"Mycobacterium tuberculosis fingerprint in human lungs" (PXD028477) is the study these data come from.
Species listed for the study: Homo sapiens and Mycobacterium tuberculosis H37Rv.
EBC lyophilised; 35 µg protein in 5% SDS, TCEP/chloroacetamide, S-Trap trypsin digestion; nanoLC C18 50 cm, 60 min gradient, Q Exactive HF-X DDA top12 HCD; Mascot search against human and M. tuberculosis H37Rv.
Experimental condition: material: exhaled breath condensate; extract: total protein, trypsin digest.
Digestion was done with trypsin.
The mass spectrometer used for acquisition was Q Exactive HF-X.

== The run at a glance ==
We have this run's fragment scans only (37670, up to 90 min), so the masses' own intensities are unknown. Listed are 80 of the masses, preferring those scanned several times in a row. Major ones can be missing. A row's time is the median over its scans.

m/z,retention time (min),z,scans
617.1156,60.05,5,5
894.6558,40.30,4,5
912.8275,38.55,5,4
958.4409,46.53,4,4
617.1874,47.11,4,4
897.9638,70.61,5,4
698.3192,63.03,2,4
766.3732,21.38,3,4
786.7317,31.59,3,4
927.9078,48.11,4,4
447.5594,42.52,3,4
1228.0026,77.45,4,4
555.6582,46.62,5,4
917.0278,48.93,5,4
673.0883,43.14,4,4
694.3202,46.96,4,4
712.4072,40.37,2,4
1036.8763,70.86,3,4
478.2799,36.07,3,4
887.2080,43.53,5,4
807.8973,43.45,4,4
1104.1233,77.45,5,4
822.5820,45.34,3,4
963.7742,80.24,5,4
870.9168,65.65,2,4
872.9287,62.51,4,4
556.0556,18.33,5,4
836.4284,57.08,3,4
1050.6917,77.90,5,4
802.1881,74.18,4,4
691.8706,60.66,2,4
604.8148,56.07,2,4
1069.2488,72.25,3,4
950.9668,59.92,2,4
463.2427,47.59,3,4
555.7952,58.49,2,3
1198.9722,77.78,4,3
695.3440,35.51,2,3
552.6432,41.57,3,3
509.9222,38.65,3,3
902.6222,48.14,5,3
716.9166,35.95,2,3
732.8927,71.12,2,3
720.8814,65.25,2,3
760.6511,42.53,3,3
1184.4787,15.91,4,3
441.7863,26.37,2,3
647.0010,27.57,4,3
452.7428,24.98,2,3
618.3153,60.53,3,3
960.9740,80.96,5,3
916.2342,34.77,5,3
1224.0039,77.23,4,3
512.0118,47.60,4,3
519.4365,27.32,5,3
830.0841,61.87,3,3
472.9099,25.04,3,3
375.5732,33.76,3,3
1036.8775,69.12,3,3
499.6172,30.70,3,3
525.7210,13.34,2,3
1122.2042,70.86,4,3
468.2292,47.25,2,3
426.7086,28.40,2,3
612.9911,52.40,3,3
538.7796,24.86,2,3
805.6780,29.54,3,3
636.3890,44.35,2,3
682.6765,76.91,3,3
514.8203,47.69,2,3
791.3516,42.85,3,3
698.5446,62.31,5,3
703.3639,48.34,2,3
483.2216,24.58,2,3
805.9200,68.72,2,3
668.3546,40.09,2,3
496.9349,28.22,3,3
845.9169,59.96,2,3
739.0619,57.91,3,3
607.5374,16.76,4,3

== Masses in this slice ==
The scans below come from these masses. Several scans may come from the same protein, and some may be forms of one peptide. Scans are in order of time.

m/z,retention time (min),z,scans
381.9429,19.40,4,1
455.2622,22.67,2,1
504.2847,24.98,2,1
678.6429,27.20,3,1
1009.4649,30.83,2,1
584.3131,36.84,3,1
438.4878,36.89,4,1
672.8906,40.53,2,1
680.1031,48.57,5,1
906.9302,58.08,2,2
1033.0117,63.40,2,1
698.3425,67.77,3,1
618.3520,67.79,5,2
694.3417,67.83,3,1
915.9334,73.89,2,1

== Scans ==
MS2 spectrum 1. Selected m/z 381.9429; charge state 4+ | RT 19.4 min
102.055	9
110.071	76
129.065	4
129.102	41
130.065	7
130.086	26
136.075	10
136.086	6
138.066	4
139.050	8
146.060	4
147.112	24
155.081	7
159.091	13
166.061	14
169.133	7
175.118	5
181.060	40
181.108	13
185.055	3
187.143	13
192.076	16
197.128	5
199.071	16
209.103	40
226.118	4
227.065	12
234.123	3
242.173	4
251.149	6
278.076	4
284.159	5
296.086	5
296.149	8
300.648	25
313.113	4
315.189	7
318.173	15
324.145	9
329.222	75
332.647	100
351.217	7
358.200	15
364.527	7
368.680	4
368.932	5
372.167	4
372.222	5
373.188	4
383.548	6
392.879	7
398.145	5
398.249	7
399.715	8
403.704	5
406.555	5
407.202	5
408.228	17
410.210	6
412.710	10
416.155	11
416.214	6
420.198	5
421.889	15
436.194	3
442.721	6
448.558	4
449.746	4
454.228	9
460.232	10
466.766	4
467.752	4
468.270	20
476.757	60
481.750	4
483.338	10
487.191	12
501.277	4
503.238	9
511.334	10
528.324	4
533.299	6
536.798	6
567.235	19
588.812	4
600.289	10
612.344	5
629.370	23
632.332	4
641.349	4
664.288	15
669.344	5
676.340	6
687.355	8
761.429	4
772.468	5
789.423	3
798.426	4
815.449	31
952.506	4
Assigned peaks:
* 102.055 = a1
* 110.071 = immonium H
* 129.102 = y1-H2O
* 130.086 = y1-NH3
* 147.112 = y1
* 159.091 = immonium W
* 227.065 = b2-H2O
* 315.189 = y5^2+
* 318.173 = y7^3+
* 372.222 = y3
* 399.715 = y6-NH3^2+
* 408.228 = y6^2+
* 467.752 = y7-H2O^2+
* 476.757 = y7^2+
* 528.324 = y4
* 533.299 = y8^2+
* 612.344 = y5-NH3
* 629.370 = y5
* 632.332 = y10-NH3^2+
* 798.426 = y6-NH3
* 815.449 = y6
* 952.506 = y7
Leading candidate: EDNTIHWTRPQK
How sure: 99%

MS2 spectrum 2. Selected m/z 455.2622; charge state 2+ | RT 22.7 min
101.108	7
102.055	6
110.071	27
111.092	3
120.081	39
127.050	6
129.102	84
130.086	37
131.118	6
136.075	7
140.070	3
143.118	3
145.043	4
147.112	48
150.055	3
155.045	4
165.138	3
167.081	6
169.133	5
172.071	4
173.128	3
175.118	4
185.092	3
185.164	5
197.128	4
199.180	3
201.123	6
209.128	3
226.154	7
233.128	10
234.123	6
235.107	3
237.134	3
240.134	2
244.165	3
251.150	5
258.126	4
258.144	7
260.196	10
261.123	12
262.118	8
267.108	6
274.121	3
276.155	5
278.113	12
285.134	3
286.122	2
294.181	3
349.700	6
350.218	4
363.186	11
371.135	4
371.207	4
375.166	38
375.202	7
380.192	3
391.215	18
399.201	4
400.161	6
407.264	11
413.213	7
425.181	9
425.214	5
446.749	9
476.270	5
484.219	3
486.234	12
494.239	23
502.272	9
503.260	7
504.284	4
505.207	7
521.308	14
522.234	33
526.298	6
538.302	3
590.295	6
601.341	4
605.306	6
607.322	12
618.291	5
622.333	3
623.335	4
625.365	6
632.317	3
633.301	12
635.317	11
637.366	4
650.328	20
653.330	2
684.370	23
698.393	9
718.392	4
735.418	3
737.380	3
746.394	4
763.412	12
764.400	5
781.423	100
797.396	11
Assigned peaks:
* 101.108 = a1
* 120.081 = immonium F
* 129.102 = y1-H2O
* 130.086 = y1-NH3
* 136.075 = immonium Y
* 147.112 = y1
* 209.128 = b2-NH3
* 226.154 = b2
* 233.128 = int. PY-CO
* 234.123 = int. NF-CO
* 260.196 = y2
* 261.123 = int. PY
* 262.118 = int. NF
* 278.113 = int. YN
* 371.207 = b3-H2O
* 375.166 = int. PYN
* 375.202 = int. NFL
* 391.215 = y6^2+
* 407.264 = y3
* 425.181 = int. YNF
* 446.749 = p-NH3^2+
* 486.234 = b4-NH3
* 503.260 = b4
* 504.284 = y4-NH3
* 521.308 = y4
* 522.234 = int. PYNF
* 622.333 = a5
* 632.317 = b5-H2O
* 633.301 = b5-NH3
* 635.317 = int. PYNFL
* 650.328 = b5
* 684.370 = y5
* 735.418 = a6
* 763.412 = b6
* 764.400 = y6-NH3
* 781.423 = y6
Leading candidate: KPYNFLK
How sure: 99%

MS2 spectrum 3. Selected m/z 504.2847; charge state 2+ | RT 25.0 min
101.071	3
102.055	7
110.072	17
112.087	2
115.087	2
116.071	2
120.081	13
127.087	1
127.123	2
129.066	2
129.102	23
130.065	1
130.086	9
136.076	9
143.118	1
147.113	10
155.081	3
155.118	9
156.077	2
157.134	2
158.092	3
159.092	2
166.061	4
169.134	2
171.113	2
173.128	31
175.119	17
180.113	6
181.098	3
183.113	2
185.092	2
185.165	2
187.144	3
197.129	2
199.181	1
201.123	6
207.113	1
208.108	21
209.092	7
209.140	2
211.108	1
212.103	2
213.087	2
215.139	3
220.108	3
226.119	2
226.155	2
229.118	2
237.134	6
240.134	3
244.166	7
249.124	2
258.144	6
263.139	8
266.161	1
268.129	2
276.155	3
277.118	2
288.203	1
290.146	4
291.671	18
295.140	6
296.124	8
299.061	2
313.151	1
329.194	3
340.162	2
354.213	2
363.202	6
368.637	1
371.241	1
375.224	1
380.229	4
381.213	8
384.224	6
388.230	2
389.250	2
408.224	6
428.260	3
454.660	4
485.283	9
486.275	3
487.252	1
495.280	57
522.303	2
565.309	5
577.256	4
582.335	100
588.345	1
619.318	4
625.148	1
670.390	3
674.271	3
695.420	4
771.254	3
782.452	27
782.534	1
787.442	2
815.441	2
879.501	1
Assigned peaks:
* 101.071 = a1
* 112.087 = immonium R-NH3
* 127.087 = int. PG-CO
* 155.081 = int. PG
* 158.092 = y1-NH3
* 169.134 = int. PV-CO
* 173.128 = int. SI-CO
* 175.119 = y1
* 183.113 = int. SI-H2O
* 185.092 = int. PS
* 197.129 = int. PV
* 201.123 = int. SI
* 208.108 = b2-H2O
* 209.092 = b2-NH3
* 212.103 = int. PGG
* 226.119 = b2
* 291.671 = y6^2+
* 295.140 = b3-H2O
* 296.124 = b3-NH3
* 313.151 = b3
* 354.213 = y3-NH3
* 371.241 = y3
* 408.224 = b4-H2O
* 428.260 = y4
* 485.283 = y5
* 495.280 = p-H2O^2+
* 565.309 = y6-NH3
* 582.335 = y6
* 619.318 = b7-H2O
* 695.420 = y7
* 782.452 = y8
* 815.441 = b9-H2O
* 879.501 = y9
Leading candidate: QPSIPGGPVR
How sure: 99%

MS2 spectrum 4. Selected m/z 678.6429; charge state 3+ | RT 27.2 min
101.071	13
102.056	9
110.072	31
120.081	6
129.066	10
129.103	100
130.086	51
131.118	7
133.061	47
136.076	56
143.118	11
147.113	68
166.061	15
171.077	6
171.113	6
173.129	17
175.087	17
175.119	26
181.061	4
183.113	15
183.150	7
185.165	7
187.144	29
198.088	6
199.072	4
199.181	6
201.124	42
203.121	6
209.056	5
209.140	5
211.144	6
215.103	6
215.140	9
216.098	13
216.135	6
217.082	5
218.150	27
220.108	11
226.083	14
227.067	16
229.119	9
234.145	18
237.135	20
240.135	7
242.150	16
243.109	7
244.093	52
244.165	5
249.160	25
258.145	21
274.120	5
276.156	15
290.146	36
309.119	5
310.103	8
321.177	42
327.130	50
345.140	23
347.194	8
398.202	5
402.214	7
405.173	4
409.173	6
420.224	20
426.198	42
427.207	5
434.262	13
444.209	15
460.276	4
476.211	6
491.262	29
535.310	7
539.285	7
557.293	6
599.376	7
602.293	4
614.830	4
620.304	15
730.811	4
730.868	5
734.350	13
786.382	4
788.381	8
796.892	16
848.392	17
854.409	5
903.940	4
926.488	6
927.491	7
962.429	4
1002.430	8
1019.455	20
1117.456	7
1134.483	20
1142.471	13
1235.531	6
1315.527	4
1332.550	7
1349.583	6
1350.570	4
Assigned peaks:
* 101.071 = immonium Q
* 102.056 = immonium E
* 129.103 = y1-H2O
* 130.086 = y1-NH3
* 147.113 = y1
* 199.072 = int. TD-H2O
* 201.124 = y2-NH3
* 216.098 = a2
* 217.082 = int. TD
* 218.150 = y2
* 226.083 = b2-H2O
* 227.067 = b2-NH3
* 242.150 = int. IQ
* 243.109 = int. QN
* 244.093 = b2
* 274.120 = int. AW(+15.99)
* 327.130 = b3-H2O
* 345.140 = b3
* 402.214 = y3-H2O
* 420.224 = y3
* 426.198 = b4-H2O
* 444.209 = b4
* 491.262 = y4
* 539.285 = b5-H2O
* 557.293 = b5
* 602.293 = y5-H2O
* 620.304 = y5
* 730.811 = y13-NH3^2+
* 734.350 = y6
* 848.392 = y7
* 962.429 = y8
* 1002.430 = y9-NH3
* 1019.455 = y9
* 1117.456 = y10-NH3
* 1134.483 = y10
* 1235.531 = y11
* 1332.550 = y12-NH3
* 1349.583 = y12
Leading candidate: DQTVIQNTDGNNNEAW(+15.99)AK
How sure: 70%
Other contenders: none of these, probability 30%

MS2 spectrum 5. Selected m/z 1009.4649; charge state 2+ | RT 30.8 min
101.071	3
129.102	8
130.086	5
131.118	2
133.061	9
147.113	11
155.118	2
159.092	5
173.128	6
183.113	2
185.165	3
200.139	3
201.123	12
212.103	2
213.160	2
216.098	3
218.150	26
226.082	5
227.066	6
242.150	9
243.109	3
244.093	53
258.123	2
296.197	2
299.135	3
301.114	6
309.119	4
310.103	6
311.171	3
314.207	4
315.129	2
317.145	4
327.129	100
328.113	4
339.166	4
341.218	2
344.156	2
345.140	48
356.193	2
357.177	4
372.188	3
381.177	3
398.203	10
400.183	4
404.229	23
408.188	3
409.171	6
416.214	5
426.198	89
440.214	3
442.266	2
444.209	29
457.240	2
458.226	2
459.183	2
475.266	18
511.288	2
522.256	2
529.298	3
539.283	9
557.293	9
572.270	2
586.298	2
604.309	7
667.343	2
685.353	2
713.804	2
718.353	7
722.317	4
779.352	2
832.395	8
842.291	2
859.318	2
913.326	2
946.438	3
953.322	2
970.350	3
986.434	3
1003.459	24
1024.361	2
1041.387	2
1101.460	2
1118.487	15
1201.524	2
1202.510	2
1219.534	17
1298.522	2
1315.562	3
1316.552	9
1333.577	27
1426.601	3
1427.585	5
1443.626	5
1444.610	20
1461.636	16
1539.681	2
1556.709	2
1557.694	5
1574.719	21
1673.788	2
Assigned peaks:
* 101.071 = immonium Q
* 129.102 = y1-H2O
* 130.086 = y1-NH3
* 147.113 = y1
* 159.092 = immonium W
* 185.165 = int. VI-CO
* 200.139 = y2-H2O
* 201.123 = y2-NH3
* 213.160 = int. VI
* 216.098 = a2
* 218.150 = y2
* 226.082 = b2-H2O
* 227.066 = b2-NH3
* 242.150 = int. IQ
* 243.109 = int. QN
* 244.093 = b2
* 258.123 = int. AW
* 296.197 = int. TVI-H2O
* 314.207 = int. TVI
* 315.129 = int. NEA
* 317.145 = a3
* 327.129 = b3-H2O
* 328.113 = b3-NH3
* 341.218 = int. VIQ
* 344.156 = int. QNT
* 345.140 = b3
* 356.193 = int. IQN
* 404.229 = y3
* 416.214 = a4
* 426.198 = b4-H2O
* 442.266 = int. QTVI
* 444.209 = b4
* 457.240 = int. IQNT
* 459.183 = int. QNTD
* 475.266 = y4
* 529.298 = a5
* 539.283 = b5-H2O
* 557.293 = b5
* 586.298 = y5-H2O
* 604.309 = y5
* 667.343 = b6-H2O
* 685.353 = b6
* 718.353 = y6
* 722.317 = y13-H2O^2+
* 779.352 = y14-NH3^2+
* 832.395 = y7
* 946.438 = y8
* 986.434 = y9-NH3
* 1003.459 = y9
* 1101.460 = y10-NH3
* 1118.487 = y10
* 1201.524 = y11-H2O
* 1202.510 = y11-NH3
* 1219.534 = y11
* 1315.562 = y12-H2O
* 1316.552 = y12-NH3
* 1333.577 = y12
* 1443.626 = y13-H2O
* 1444.610 = y13-NH3
* 1461.636 = y13
* 1556.709 = y14-H2O
* 1557.694 = y14-NH3
* 1574.719 = y14
* 1673.788 = y15
Leading candidate: DQTVIQNTDGNNNEAWAK
How sure: 99%

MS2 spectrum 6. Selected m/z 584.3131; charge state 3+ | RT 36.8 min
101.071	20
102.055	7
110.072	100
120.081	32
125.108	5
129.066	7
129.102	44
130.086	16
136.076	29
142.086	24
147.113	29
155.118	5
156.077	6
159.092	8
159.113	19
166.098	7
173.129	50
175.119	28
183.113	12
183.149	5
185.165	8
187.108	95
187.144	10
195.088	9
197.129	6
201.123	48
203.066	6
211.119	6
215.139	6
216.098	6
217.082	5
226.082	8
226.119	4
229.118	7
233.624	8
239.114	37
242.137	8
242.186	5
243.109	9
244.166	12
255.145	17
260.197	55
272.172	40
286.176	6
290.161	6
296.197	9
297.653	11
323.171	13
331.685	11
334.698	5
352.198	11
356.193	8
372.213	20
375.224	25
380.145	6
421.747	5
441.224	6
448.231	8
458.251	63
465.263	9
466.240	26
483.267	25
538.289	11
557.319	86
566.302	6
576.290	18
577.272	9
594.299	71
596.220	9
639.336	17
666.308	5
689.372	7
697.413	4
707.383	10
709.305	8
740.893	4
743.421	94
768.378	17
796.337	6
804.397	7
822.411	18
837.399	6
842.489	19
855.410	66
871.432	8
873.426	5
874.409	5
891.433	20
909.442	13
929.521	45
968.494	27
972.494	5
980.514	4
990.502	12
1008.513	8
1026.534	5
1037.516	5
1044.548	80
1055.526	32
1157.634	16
Assigned peaks:
* 101.071 = immonium Q
* 110.072 = immonium H
* 159.092 = immonium W
* 159.113 = int. SV-CO
* 175.119 = y1
* 187.108 = int. SV
* 187.144 = int. TL-CO
* 197.129 = int. TL-H2O
* 201.123 = int. ID-CO
* 203.066 = int. DS
* 211.119 = a2
* 215.139 = int. TL
* 229.118 = int. ID
* 233.624 = b4^2+
* 239.114 = b2
* 243.109 = int. NQ
* 255.145 = y2-NH3
* 272.172 = y2
* 286.176 = int. VK(+58.01)
* 297.653 = b5^2+
* 352.198 = b3
* 356.193 = int. LNQ
* 372.213 = y5^2+
* 421.747 = y6^2+
* 441.224 = y3-NH3
* 448.231 = b4-H2O
* 458.251 = y3
* 465.263 = y7^2+
* 466.240 = b4
* 557.319 = y4
* 566.302 = a5
* 576.290 = b5-H2O
* 577.272 = b5-NH3
* 594.299 = b5
* 689.372 = b6-H2O
* 707.383 = b6
* 743.421 = y5
* 804.397 = b7-H2O
* 822.411 = b7
* 842.489 = y6
* 891.433 = b8-H2O
* 909.442 = b8
* 929.521 = y7
* 980.514 = a9
* 990.502 = b9-H2O
* 1008.513 = b9
* 1026.534 = y8-H2O
* 1044.548 = y8
* 1157.634 = y9
Leading candidate: HTLNQIDSVK(+58.01)VWPR
How sure: 75%
Other contenders: none of these, probability 25%

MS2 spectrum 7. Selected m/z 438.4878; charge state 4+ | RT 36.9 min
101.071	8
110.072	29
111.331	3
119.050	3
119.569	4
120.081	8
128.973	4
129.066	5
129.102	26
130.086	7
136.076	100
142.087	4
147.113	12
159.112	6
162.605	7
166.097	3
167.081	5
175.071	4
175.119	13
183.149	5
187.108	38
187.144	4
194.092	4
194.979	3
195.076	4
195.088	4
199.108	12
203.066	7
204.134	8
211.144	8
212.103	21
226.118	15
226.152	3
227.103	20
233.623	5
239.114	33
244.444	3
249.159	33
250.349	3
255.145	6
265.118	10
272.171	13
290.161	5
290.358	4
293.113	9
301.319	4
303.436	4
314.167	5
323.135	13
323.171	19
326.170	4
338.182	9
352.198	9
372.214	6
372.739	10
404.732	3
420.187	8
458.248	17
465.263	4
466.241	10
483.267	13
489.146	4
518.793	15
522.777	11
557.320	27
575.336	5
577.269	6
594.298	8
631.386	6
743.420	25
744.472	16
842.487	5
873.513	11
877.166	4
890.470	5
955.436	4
Assigned peaks:
* 101.071 = immonium Q
* 110.072 = immonium H
* 175.119 = y1
* 233.623 = b4^2+
* 239.114 = b2
* 255.145 = y2-NH3
* 272.171 = y2
* 352.198 = b3
* 372.214 = y5^2+
* 458.248 = y3
* 465.263 = y7^2+
* 466.241 = b4
* 522.777 = y8^2+
* 557.320 = y4
* 577.269 = b5-NH3
* 594.298 = b5
* 743.420 = y5
* 842.487 = y6
Leading candidate: HTLNQIDSVK(+58.01)VWPR
How sure: 75%
Other contenders: none of these, probability 25%

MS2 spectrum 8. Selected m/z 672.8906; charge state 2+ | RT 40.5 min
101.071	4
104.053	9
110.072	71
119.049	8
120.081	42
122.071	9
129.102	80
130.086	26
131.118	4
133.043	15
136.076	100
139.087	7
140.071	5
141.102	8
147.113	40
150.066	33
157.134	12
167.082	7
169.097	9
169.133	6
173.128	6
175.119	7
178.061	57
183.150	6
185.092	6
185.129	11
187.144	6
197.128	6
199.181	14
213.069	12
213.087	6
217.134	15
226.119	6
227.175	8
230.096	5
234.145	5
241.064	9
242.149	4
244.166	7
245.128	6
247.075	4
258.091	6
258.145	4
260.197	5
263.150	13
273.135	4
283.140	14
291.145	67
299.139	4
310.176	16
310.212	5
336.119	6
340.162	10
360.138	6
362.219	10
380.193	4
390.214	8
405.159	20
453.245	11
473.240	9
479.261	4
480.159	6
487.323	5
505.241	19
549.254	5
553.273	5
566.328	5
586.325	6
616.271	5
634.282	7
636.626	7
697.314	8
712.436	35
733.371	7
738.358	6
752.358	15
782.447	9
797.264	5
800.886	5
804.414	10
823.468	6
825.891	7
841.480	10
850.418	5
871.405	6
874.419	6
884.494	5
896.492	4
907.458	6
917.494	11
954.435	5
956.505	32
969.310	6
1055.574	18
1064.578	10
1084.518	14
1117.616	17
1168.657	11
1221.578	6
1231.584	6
Assigned peaks:
* 129.102 = y1-H2O
* 130.086 = y1-NH3
* 147.113 = y1
* 234.145 = y2
* 549.254 = y5
* 733.371 = y7
* 804.414 = y8
* 917.494 = y9
* 1117.616 = y11
Leading candidate: KVSILAAIDEASK
How sure: 85%
Other contenders: none of these, probability 15%

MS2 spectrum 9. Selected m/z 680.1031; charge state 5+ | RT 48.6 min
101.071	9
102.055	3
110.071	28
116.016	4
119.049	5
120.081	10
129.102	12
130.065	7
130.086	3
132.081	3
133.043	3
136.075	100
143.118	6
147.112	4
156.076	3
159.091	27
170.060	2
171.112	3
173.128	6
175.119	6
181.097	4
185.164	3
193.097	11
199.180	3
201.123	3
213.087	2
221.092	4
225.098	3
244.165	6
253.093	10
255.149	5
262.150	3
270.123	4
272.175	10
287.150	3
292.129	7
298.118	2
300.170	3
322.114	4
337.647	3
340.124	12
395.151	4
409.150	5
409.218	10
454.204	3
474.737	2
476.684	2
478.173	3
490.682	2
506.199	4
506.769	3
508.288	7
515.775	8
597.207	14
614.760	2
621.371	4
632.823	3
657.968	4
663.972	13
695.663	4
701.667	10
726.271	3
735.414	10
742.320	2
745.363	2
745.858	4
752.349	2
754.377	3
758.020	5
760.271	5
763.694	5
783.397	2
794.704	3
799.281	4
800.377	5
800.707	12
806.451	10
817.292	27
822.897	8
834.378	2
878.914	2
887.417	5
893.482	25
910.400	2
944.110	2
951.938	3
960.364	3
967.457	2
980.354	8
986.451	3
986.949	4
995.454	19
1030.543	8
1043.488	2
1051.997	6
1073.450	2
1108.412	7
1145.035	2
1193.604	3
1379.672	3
Assigned peaks:
* 101.071 = immonium Q
* 102.055 = immonium E
* 110.071 = immonium H
* 120.081 = immonium F
* 133.043 = immonium C(cam)
* 136.075 = immonium Y
* 159.091 = immonium W
* 173.128 = int. LS-CO
* 175.119 = y1
* 193.097 = int. YG-CO
* 201.123 = int. LS
* 221.092 = int. YG
* 225.098 = a2
* 253.093 = b2
* 262.150 = y2
* 272.175 = int. WL-CO
* 292.129 = int. YQ
* 300.170 = int. WL
* 322.114 = b3-H2O
* 340.124 = b3
* 409.150 = b7^2+
* 409.218 = y3
* 478.173 = int. PC(+57.02)YG
* 490.682 = b8^2+
* 506.769 = y9-H2O^2+
* 508.288 = y4
* 515.775 = y9^2+
* 597.207 = b5
* 621.371 = y5
* 632.823 = y11^2+
* 663.972 = y17^3+
* 701.667 = y18^3+
* 735.414 = y6
* 745.363 = y13-H2O^2+
* 745.858 = y13-NH3^2+
* 760.271 = b6
* 763.694 = y19^3+
* 799.281 = b7-H2O
* 806.451 = y7
* 817.292 = b7
* 822.897 = y14^2+
* 887.417 = y15^2+
* 893.482 = y8
* 951.938 = y16^2+
* 980.354 = b8
* 986.451 = y17-H2O^2+
* 986.949 = y17-NH3^2+
* 995.454 = y17^2+
* 1030.543 = y9
* 1043.488 = y18-NH3^2+
* 1051.997 = y18^2+
* 1108.412 = b9
* 1145.035 = y19^2+
* 1193.604 = y10
* 1379.672 = y12
Leading candidate: DHSPC(+57.02)YGYQWLSEEHQDAYHSANLVFSR
How sure: 99%

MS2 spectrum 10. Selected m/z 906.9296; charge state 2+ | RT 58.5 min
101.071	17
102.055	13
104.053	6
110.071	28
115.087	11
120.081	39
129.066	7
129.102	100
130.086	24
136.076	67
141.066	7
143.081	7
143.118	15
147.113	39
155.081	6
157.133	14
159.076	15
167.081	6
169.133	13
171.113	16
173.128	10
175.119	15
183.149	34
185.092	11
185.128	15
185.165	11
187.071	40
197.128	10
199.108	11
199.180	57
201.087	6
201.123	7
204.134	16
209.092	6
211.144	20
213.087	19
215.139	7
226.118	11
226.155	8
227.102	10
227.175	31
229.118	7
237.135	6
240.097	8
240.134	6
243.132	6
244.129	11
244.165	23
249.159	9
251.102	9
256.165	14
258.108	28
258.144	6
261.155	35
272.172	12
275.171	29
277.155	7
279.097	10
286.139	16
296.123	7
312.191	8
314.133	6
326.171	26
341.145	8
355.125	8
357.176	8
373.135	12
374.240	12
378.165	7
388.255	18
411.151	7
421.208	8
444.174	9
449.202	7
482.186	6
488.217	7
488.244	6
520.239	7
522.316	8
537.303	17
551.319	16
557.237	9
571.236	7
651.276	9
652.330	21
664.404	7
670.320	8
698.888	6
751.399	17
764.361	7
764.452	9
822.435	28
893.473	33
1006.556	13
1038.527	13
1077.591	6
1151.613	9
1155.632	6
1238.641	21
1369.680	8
Assigned peaks:
* 102.055 = immonium E
* 104.053 = immonium M
* 129.102 = y1-H2O
* 130.086 = y1-NH3
* 136.076 = immonium Y
* 147.113 = y1
* 159.076 = a2
* 187.071 = b2
* 204.134 = y2
* 240.097 = b3-H2O
* 258.108 = b3
* 258.144 = y3-NH3
* 275.171 = y3
* 355.125 = b4-H2O
* 373.135 = b4
* 388.255 = y4
* 444.174 = b5
* 551.319 = y5
* 664.404 = y6
* 1038.527 = y10
* 1151.613 = y11
* 1238.641 = y12
* 1369.680 = y13
Leading candidate: GEADAMSLD(-18.01)GGYLYIAGK
How sure: 85%
Other contenders: none of these, probability 15%

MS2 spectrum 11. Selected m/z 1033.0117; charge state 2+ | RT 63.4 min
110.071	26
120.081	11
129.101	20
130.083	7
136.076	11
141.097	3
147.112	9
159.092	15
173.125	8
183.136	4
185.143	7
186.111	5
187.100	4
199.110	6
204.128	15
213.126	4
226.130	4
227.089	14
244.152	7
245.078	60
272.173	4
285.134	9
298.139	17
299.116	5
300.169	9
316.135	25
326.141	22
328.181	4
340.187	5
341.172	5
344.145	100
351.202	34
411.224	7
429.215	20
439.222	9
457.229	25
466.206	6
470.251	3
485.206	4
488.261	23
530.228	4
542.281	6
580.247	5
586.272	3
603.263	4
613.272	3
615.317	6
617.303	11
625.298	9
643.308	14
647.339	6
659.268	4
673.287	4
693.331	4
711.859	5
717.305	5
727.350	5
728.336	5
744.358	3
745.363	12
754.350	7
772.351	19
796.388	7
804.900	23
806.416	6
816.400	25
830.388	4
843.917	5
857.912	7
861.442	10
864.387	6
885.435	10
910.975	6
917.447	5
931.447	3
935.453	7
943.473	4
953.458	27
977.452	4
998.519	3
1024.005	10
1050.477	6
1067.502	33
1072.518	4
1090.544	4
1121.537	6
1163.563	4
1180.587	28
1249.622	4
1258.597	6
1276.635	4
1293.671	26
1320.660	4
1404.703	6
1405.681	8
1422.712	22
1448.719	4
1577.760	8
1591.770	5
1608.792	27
Assigned peaks:
* 110.071 = immonium H
* 120.081 = immonium F
* 129.101 = y1-H2O
* 147.112 = y1
* 159.092 = immonium W
* 245.078 = b2
* 272.173 = int. IW-CO
* 285.134 = int. HF
* 300.169 = int. IW
* 344.145 = b3
* 351.202 = y3
* 429.215 = int. IWE
* 439.222 = b4-H2O
* 457.229 = b4
* 466.206 = int. HAQE
* 470.251 = y4-H2O
* 488.261 = y4
* 615.317 = a5
* 617.303 = y5
* 625.298 = b5-H2O
* 643.308 = b5
* 647.339 = y11^2+
* 711.859 = y12^2+
* 727.350 = y6-H2O
* 728.336 = y6-NH3
* 744.358 = a6
* 745.363 = y6
* 772.351 = b6
* 796.388 = y13-NH3^2+
* 804.900 = y13^2+
* 816.400 = y7
* 857.912 = b14^2+
* 861.442 = y14^2+
* 885.435 = b7
* 910.975 = y15^2+
* 931.447 = b15^2+
* 935.453 = y8-H2O
* 953.458 = y8
* 998.519 = b8
* 1024.005 = p-H2O^2+
* 1050.477 = y9-NH3
* 1067.502 = y9
* 1163.563 = y10-NH3
* 1180.587 = y10
* 1249.622 = b10
* 1276.635 = y11-NH3
* 1293.671 = y11
* 1320.660 = b11
* 1404.703 = y12-H2O
* 1405.681 = y12-NH3
* 1422.712 = y12
* 1448.719 = b12
* 1577.760 = b13
* 1591.770 = y13-NH3
* 1608.792 = y13
Leading candidate: EDVIWELLNHAQEHFGK
How sure: 99%

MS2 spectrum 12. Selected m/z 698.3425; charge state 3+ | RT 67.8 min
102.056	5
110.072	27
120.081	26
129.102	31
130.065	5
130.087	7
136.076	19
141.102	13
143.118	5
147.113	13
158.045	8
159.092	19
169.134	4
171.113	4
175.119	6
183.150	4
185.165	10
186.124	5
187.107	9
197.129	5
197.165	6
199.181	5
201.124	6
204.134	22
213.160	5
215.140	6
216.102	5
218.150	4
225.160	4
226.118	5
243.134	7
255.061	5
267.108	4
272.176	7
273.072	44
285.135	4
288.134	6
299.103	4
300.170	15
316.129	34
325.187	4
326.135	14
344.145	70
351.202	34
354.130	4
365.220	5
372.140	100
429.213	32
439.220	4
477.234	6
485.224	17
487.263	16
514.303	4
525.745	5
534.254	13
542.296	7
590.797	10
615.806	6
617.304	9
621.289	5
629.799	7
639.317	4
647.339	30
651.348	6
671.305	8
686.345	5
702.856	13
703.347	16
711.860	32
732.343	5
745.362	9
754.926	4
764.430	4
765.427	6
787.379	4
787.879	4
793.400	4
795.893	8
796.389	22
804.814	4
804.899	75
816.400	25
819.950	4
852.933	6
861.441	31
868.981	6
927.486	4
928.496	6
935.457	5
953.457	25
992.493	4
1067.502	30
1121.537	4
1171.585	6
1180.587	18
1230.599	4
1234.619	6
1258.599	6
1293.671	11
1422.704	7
Relative to scan 11, the neutral mass is about 28.00 Da heavier. The peaks in common include that scan's y9, y10, y11, y11^2+, y12, y12^2+, y13^2+ and y14^2+. Shifted by that mass: that scan's b2 to 273.072, b3 to 372.140, b4 to 485.224, b5 to 671.305.
Assigned peaks:
* 102.056 = immonium E
* 110.072 = immonium H
* 120.081 = immonium F
* 129.102 = y1-H2O
* 130.087 = y1-NH3
* 147.113 = y1
* 158.045 = b1
* 159.092 = immonium W
* 185.165 = int. VI-CO
* 186.124 = y2-H2O
* 187.107 = y2-NH3
* 204.134 = y2
* 213.160 = int. VI
* 215.140 = int. EL-CO
* 243.134 = int. EL
* 255.061 = b2-H2O
* 267.108 = int. EH
* 272.176 = int. IW-CO
* 273.072 = b2
* 285.135 = int. HF
* 288.134 = int. WE-CO
* 300.170 = int. IW
* 316.129 = int. WE
* 344.145 = a3
* 351.202 = y3
* 354.130 = b3-H2O
* 372.140 = b3
* 429.213 = int. IWE
* 477.234 = y8^2+
* 485.224 = b4
* 525.745 = y9-NH3^2+
* 534.254 = y9^2+
* 542.296 = int. IWEL
* 590.797 = y10^2+
* 617.304 = y5
* 639.317 = b10^2+
* 647.339 = y11^2+
* 671.305 = b5
* 702.856 = y12-H2O^2+
* 703.347 = y12-NH3^2+
* 711.860 = y12^2+
* 745.362 = y6
* 795.893 = y13-H2O^2+
* 796.389 = y13-NH3^2+
* 804.899 = y13^2+
* 816.400 = y7
* 852.933 = y14-NH3^2+
* 861.441 = y14^2+
* 935.457 = y8-H2O
* 953.457 = y8
* 1067.502 = y9
* 1180.587 = y10
* 1293.671 = y11
* 1422.704 = y12
Leading candidate: (+27.99)-EDVIWELLNHAQEHFGK
How sure: 90%

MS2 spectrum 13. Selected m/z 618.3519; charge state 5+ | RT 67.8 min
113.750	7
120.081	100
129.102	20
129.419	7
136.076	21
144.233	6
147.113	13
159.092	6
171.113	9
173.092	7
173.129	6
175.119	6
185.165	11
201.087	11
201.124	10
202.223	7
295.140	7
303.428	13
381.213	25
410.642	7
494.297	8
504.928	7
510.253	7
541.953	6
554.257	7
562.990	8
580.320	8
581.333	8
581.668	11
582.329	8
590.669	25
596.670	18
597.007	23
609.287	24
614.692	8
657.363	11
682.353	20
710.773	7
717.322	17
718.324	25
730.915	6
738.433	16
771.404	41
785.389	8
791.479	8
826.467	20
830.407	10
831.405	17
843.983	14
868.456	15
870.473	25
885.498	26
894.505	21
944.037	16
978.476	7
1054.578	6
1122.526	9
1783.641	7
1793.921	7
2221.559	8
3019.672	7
Assigned peaks:
* 120.081 = immonium F
* 129.102 = y1-H2O
* 136.076 = immonium Y
* 147.113 = y1
* 173.129 = int. TV-CO
* 201.124 = int. TV
* 381.213 = y3
* 494.297 = y4
* 562.990 = b16^3+
* 580.320 = b6
* 596.670 = b17^3+
* 597.007 = b17^3+ isotope
* 657.363 = y5
* 738.433 = b14^2+
* 771.404 = y6
* 843.983 = b16^2+
* 870.473 = y7
* 885.498 = b17-H2O^2+
* 894.505 = b17^2+
* 944.037 = b18^2+
Leading candidate: GSHGKIVELVKVLDPNTVFALVNYISFK
How sure: 90%

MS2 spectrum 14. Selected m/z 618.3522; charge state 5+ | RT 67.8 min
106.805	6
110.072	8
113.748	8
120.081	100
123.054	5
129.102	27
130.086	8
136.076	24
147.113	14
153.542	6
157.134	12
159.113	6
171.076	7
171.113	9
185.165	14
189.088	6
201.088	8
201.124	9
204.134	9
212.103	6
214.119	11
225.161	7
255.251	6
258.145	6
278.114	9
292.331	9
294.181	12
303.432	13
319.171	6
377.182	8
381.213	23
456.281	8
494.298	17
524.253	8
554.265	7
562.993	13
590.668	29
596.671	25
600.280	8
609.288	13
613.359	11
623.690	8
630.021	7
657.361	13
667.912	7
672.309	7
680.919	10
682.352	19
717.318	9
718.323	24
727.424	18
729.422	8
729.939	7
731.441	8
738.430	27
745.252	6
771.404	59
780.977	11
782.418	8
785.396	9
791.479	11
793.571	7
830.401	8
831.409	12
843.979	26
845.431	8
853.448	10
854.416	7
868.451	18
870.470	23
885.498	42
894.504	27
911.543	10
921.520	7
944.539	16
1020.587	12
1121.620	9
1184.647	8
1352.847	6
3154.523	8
The same precursor as scan 13 and at about the same time. The peaks in common include scan 13's b17^2+, b17^3+, y1, y3, y4, y5, y6 and y7.
Assigned peaks:
* 110.072 = immonium H
* 120.081 = immonium F
* 129.102 = y1-H2O
* 130.086 = y1-NH3
* 136.076 = immonium Y
* 147.113 = y1
* 201.124 = int. TV
* 212.103 = int. PN
* 214.119 = int. VN
* 278.114 = int. NY
* 294.181 = y2
* 377.182 = int. VNY
* 381.213 = y3
* 456.281 = int. KVLD
* 494.298 = y4
* 562.993 = b16^3+
* 596.671 = b17^3+
* 657.361 = y5
* 680.919 = b13^2+
* 729.422 = b14-H2O^2+
* 738.430 = b14^2+
* 771.404 = y6
* 843.979 = b16^2+
* 853.448 = y7-NH3
* 870.470 = y7
* 885.498 = b17-H2O^2+
* 894.504 = b17^2+
* 921.520 = b9
* 1020.587 = b10
Leading candidate: GSHGKIVELVKVLDPNTVFALVNYISFK
How sure: 90%

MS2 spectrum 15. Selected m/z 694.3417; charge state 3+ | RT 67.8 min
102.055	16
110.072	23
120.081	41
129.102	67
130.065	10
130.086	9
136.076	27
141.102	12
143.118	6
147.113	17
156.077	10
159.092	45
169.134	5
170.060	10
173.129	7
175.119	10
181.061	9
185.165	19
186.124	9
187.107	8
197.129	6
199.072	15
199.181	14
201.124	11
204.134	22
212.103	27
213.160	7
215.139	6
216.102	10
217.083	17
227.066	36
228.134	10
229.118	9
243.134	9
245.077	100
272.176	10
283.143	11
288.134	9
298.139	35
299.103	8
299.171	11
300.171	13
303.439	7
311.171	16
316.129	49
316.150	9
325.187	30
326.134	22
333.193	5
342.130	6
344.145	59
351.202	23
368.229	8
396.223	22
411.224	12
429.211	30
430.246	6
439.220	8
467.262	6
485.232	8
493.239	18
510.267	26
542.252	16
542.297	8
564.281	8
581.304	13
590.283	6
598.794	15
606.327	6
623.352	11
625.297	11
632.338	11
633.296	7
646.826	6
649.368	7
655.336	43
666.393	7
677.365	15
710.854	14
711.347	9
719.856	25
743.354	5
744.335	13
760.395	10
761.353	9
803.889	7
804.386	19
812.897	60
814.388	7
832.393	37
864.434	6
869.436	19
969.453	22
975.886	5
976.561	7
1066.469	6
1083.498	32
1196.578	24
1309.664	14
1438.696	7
Against scan 11, the neutral mass is about 15.99 Da heavier. Recurring here: that scan's b2, b3, y1 and y3. Moved by the same mass: scan 11's y5 to 633.296, y6 to 761.353, y7 to 832.393, y8 to 969.453, y9 to 1083.498.
Assigned peaks:
* 102.055 = a1
* 110.072 = immonium H
* 120.081 = immonium F
* 129.102 = y1-H2O
* 130.086 = y1-NH3
* 147.113 = y1
* 159.092 = immonium W
* 185.165 = int. VI-CO
* 186.124 = y2-H2O
* 187.107 = y2-NH3
* 204.134 = y2
* 213.160 = int. VI
* 215.139 = int. EL-CO
* 217.083 = a2
* 227.066 = b2-H2O
* 228.134 = int. LN
* 243.134 = int. EL
* 245.077 = b2
* 272.176 = int. IW-CO
* 288.134 = int. WE-CO
* 300.171 = int. IW
* 316.129 = int. WE
* 316.150 = a3
* 326.134 = b3-H2O
* 333.193 = y3-H2O
* 344.145 = b3
* 351.202 = y3
* 429.211 = int. IWE
* 439.220 = b4-H2O
* 485.232 = y8^2+
* 542.252 = y9^2+
* 542.297 = int. IWEL
* 590.283 = y10-NH3^2+
* 598.794 = y10^2+
* 625.297 = b5-H2O
* 633.296 = y5
* 646.826 = y11-NH3^2+
* 655.336 = y11^2+
* 710.854 = y12-H2O^2+
* 711.347 = y12-NH3^2+
* 719.856 = y12^2+
* 743.354 = y6-H2O
* 744.335 = y6-NH3
* 761.353 = y6
* 803.889 = y13-H2O^2+
* 804.386 = y13-NH3^2+
* 812.897 = y13^2+
* 814.388 = y7-H2O
* 832.393 = y7
* 869.436 = y14^2+
* 969.453 = y8
* 1066.469 = y9-NH3
* 1083.498 = y9
* 1196.578 = y10
* 1309.664 = y11
* 1438.696 = y12
Leading candidate: EDVIWELLNHAQEH(+15.99)FGK
How sure: 75%
Other contenders: none of these, probability 25%

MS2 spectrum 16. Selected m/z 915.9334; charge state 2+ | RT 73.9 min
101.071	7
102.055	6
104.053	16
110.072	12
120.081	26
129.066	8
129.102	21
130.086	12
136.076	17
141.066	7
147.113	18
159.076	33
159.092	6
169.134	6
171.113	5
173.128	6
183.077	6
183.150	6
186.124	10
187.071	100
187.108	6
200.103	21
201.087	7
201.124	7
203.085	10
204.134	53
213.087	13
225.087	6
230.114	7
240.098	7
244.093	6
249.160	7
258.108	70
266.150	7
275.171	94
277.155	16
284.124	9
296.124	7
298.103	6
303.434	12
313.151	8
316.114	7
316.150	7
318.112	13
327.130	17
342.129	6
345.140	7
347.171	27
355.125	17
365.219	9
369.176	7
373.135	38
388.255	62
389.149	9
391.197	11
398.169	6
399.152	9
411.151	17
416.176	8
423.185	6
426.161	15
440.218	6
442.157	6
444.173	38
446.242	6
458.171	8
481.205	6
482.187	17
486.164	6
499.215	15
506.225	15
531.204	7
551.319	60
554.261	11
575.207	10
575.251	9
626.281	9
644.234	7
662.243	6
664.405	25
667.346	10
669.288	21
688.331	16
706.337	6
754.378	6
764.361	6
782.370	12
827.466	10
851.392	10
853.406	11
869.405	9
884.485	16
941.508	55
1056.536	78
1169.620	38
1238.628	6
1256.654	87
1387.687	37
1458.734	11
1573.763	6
Compared with scan 10, the neutral mass is about 18.01 Da heavier. The peaks in common include that scan's b4, b5, y1, y2, y3, y4, y5 and y6. Moved by the same mass: that scan's y10 to 1056.536, y11 to 1169.620, y12 to 1256.654, y13 to 1387.687.
Assigned peaks:
* 101.071 = int. AG-CO
* 102.055 = immonium E
* 104.053 = immonium M
* 129.066 = int. AG
* 129.102 = y1-H2O
* 130.086 = y1-NH3
* 136.076 = immonium Y
* 147.113 = y1
* 159.076 = a2
* 173.128 = int. SL-CO
* 183.077 = int. EA-H2O
* 186.124 = y2-H2O
* 187.071 = b2
* 187.108 = y2-NH3
* 201.087 = int. EA
* 201.124 = int. SL
* 203.085 = int. AM
* 204.134 = y2
* 230.114 = a3
* 240.098 = b3-H2O
* 249.160 = int. YL-CO
* 258.108 = b3
* 275.171 = y3
* 277.155 = int. YL
* 298.103 = int. EAD-H2O
* 316.114 = int. EAD
* 316.150 = int. SLD
* 318.112 = int. DAM
* 345.140 = a4
* 355.125 = b4-H2O
* 373.135 = b4
* 388.255 = y4
* 389.149 = int. ADAM
* 391.197 = int. GGYL
* 416.176 = a5
* 426.161 = b5-H2O
* 440.218 = int. YLY
* 444.173 = b5
* 551.319 = y5
* 575.207 = b6
* 644.234 = b7-H2O
* 662.243 = b7
* 664.405 = y6
* 827.466 = y7
* 884.485 = y8
* 941.508 = y9
* 1056.536 = y10
* 1169.620 = y11
* 1256.654 = y12
* 1387.687 = y13
* 1458.734 = y14
* 1573.763 = y15
Leading candidate: GEADAMSLDGGYLYIAGK
How sure: 99%

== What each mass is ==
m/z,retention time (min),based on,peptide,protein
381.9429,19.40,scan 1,EDNTIHWTRPQK,-
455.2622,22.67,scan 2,KPYNFLK,C8A
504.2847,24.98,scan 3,QPSIPGGPVR,-
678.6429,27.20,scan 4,DQTVIQNTDGNNNEAW(+15.99)AK (uncertain),-
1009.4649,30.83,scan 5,DQTVIQNTDGNNNEAWAK,-
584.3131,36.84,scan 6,HTLNQIDSVK(+58.01)VWPR (uncertain),-
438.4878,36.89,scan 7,HTLNQIDSVK(+58.01)VWPR (uncertain),-
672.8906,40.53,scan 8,KVSILAAIDEASK,-
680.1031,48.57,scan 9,DHSPC(+57.02)YGYQWLSEEHQDAYHSANLVFSR,-
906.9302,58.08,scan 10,GEADAMSLD(-18.01)GGYLYIAGK,-
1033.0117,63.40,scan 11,EDVIWELLNHAQEHFGK,-
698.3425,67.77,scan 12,(+27.99)-EDVIWELLNHAQEHFGK,-
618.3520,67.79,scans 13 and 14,GSHGKIVELVKVLDPNTVFALVNYISFK,-
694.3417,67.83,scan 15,EDVIWELLNHAQEH(+15.99)FGK (uncertain),-
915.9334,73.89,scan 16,GEADAMSLDGGYLYIAGK,-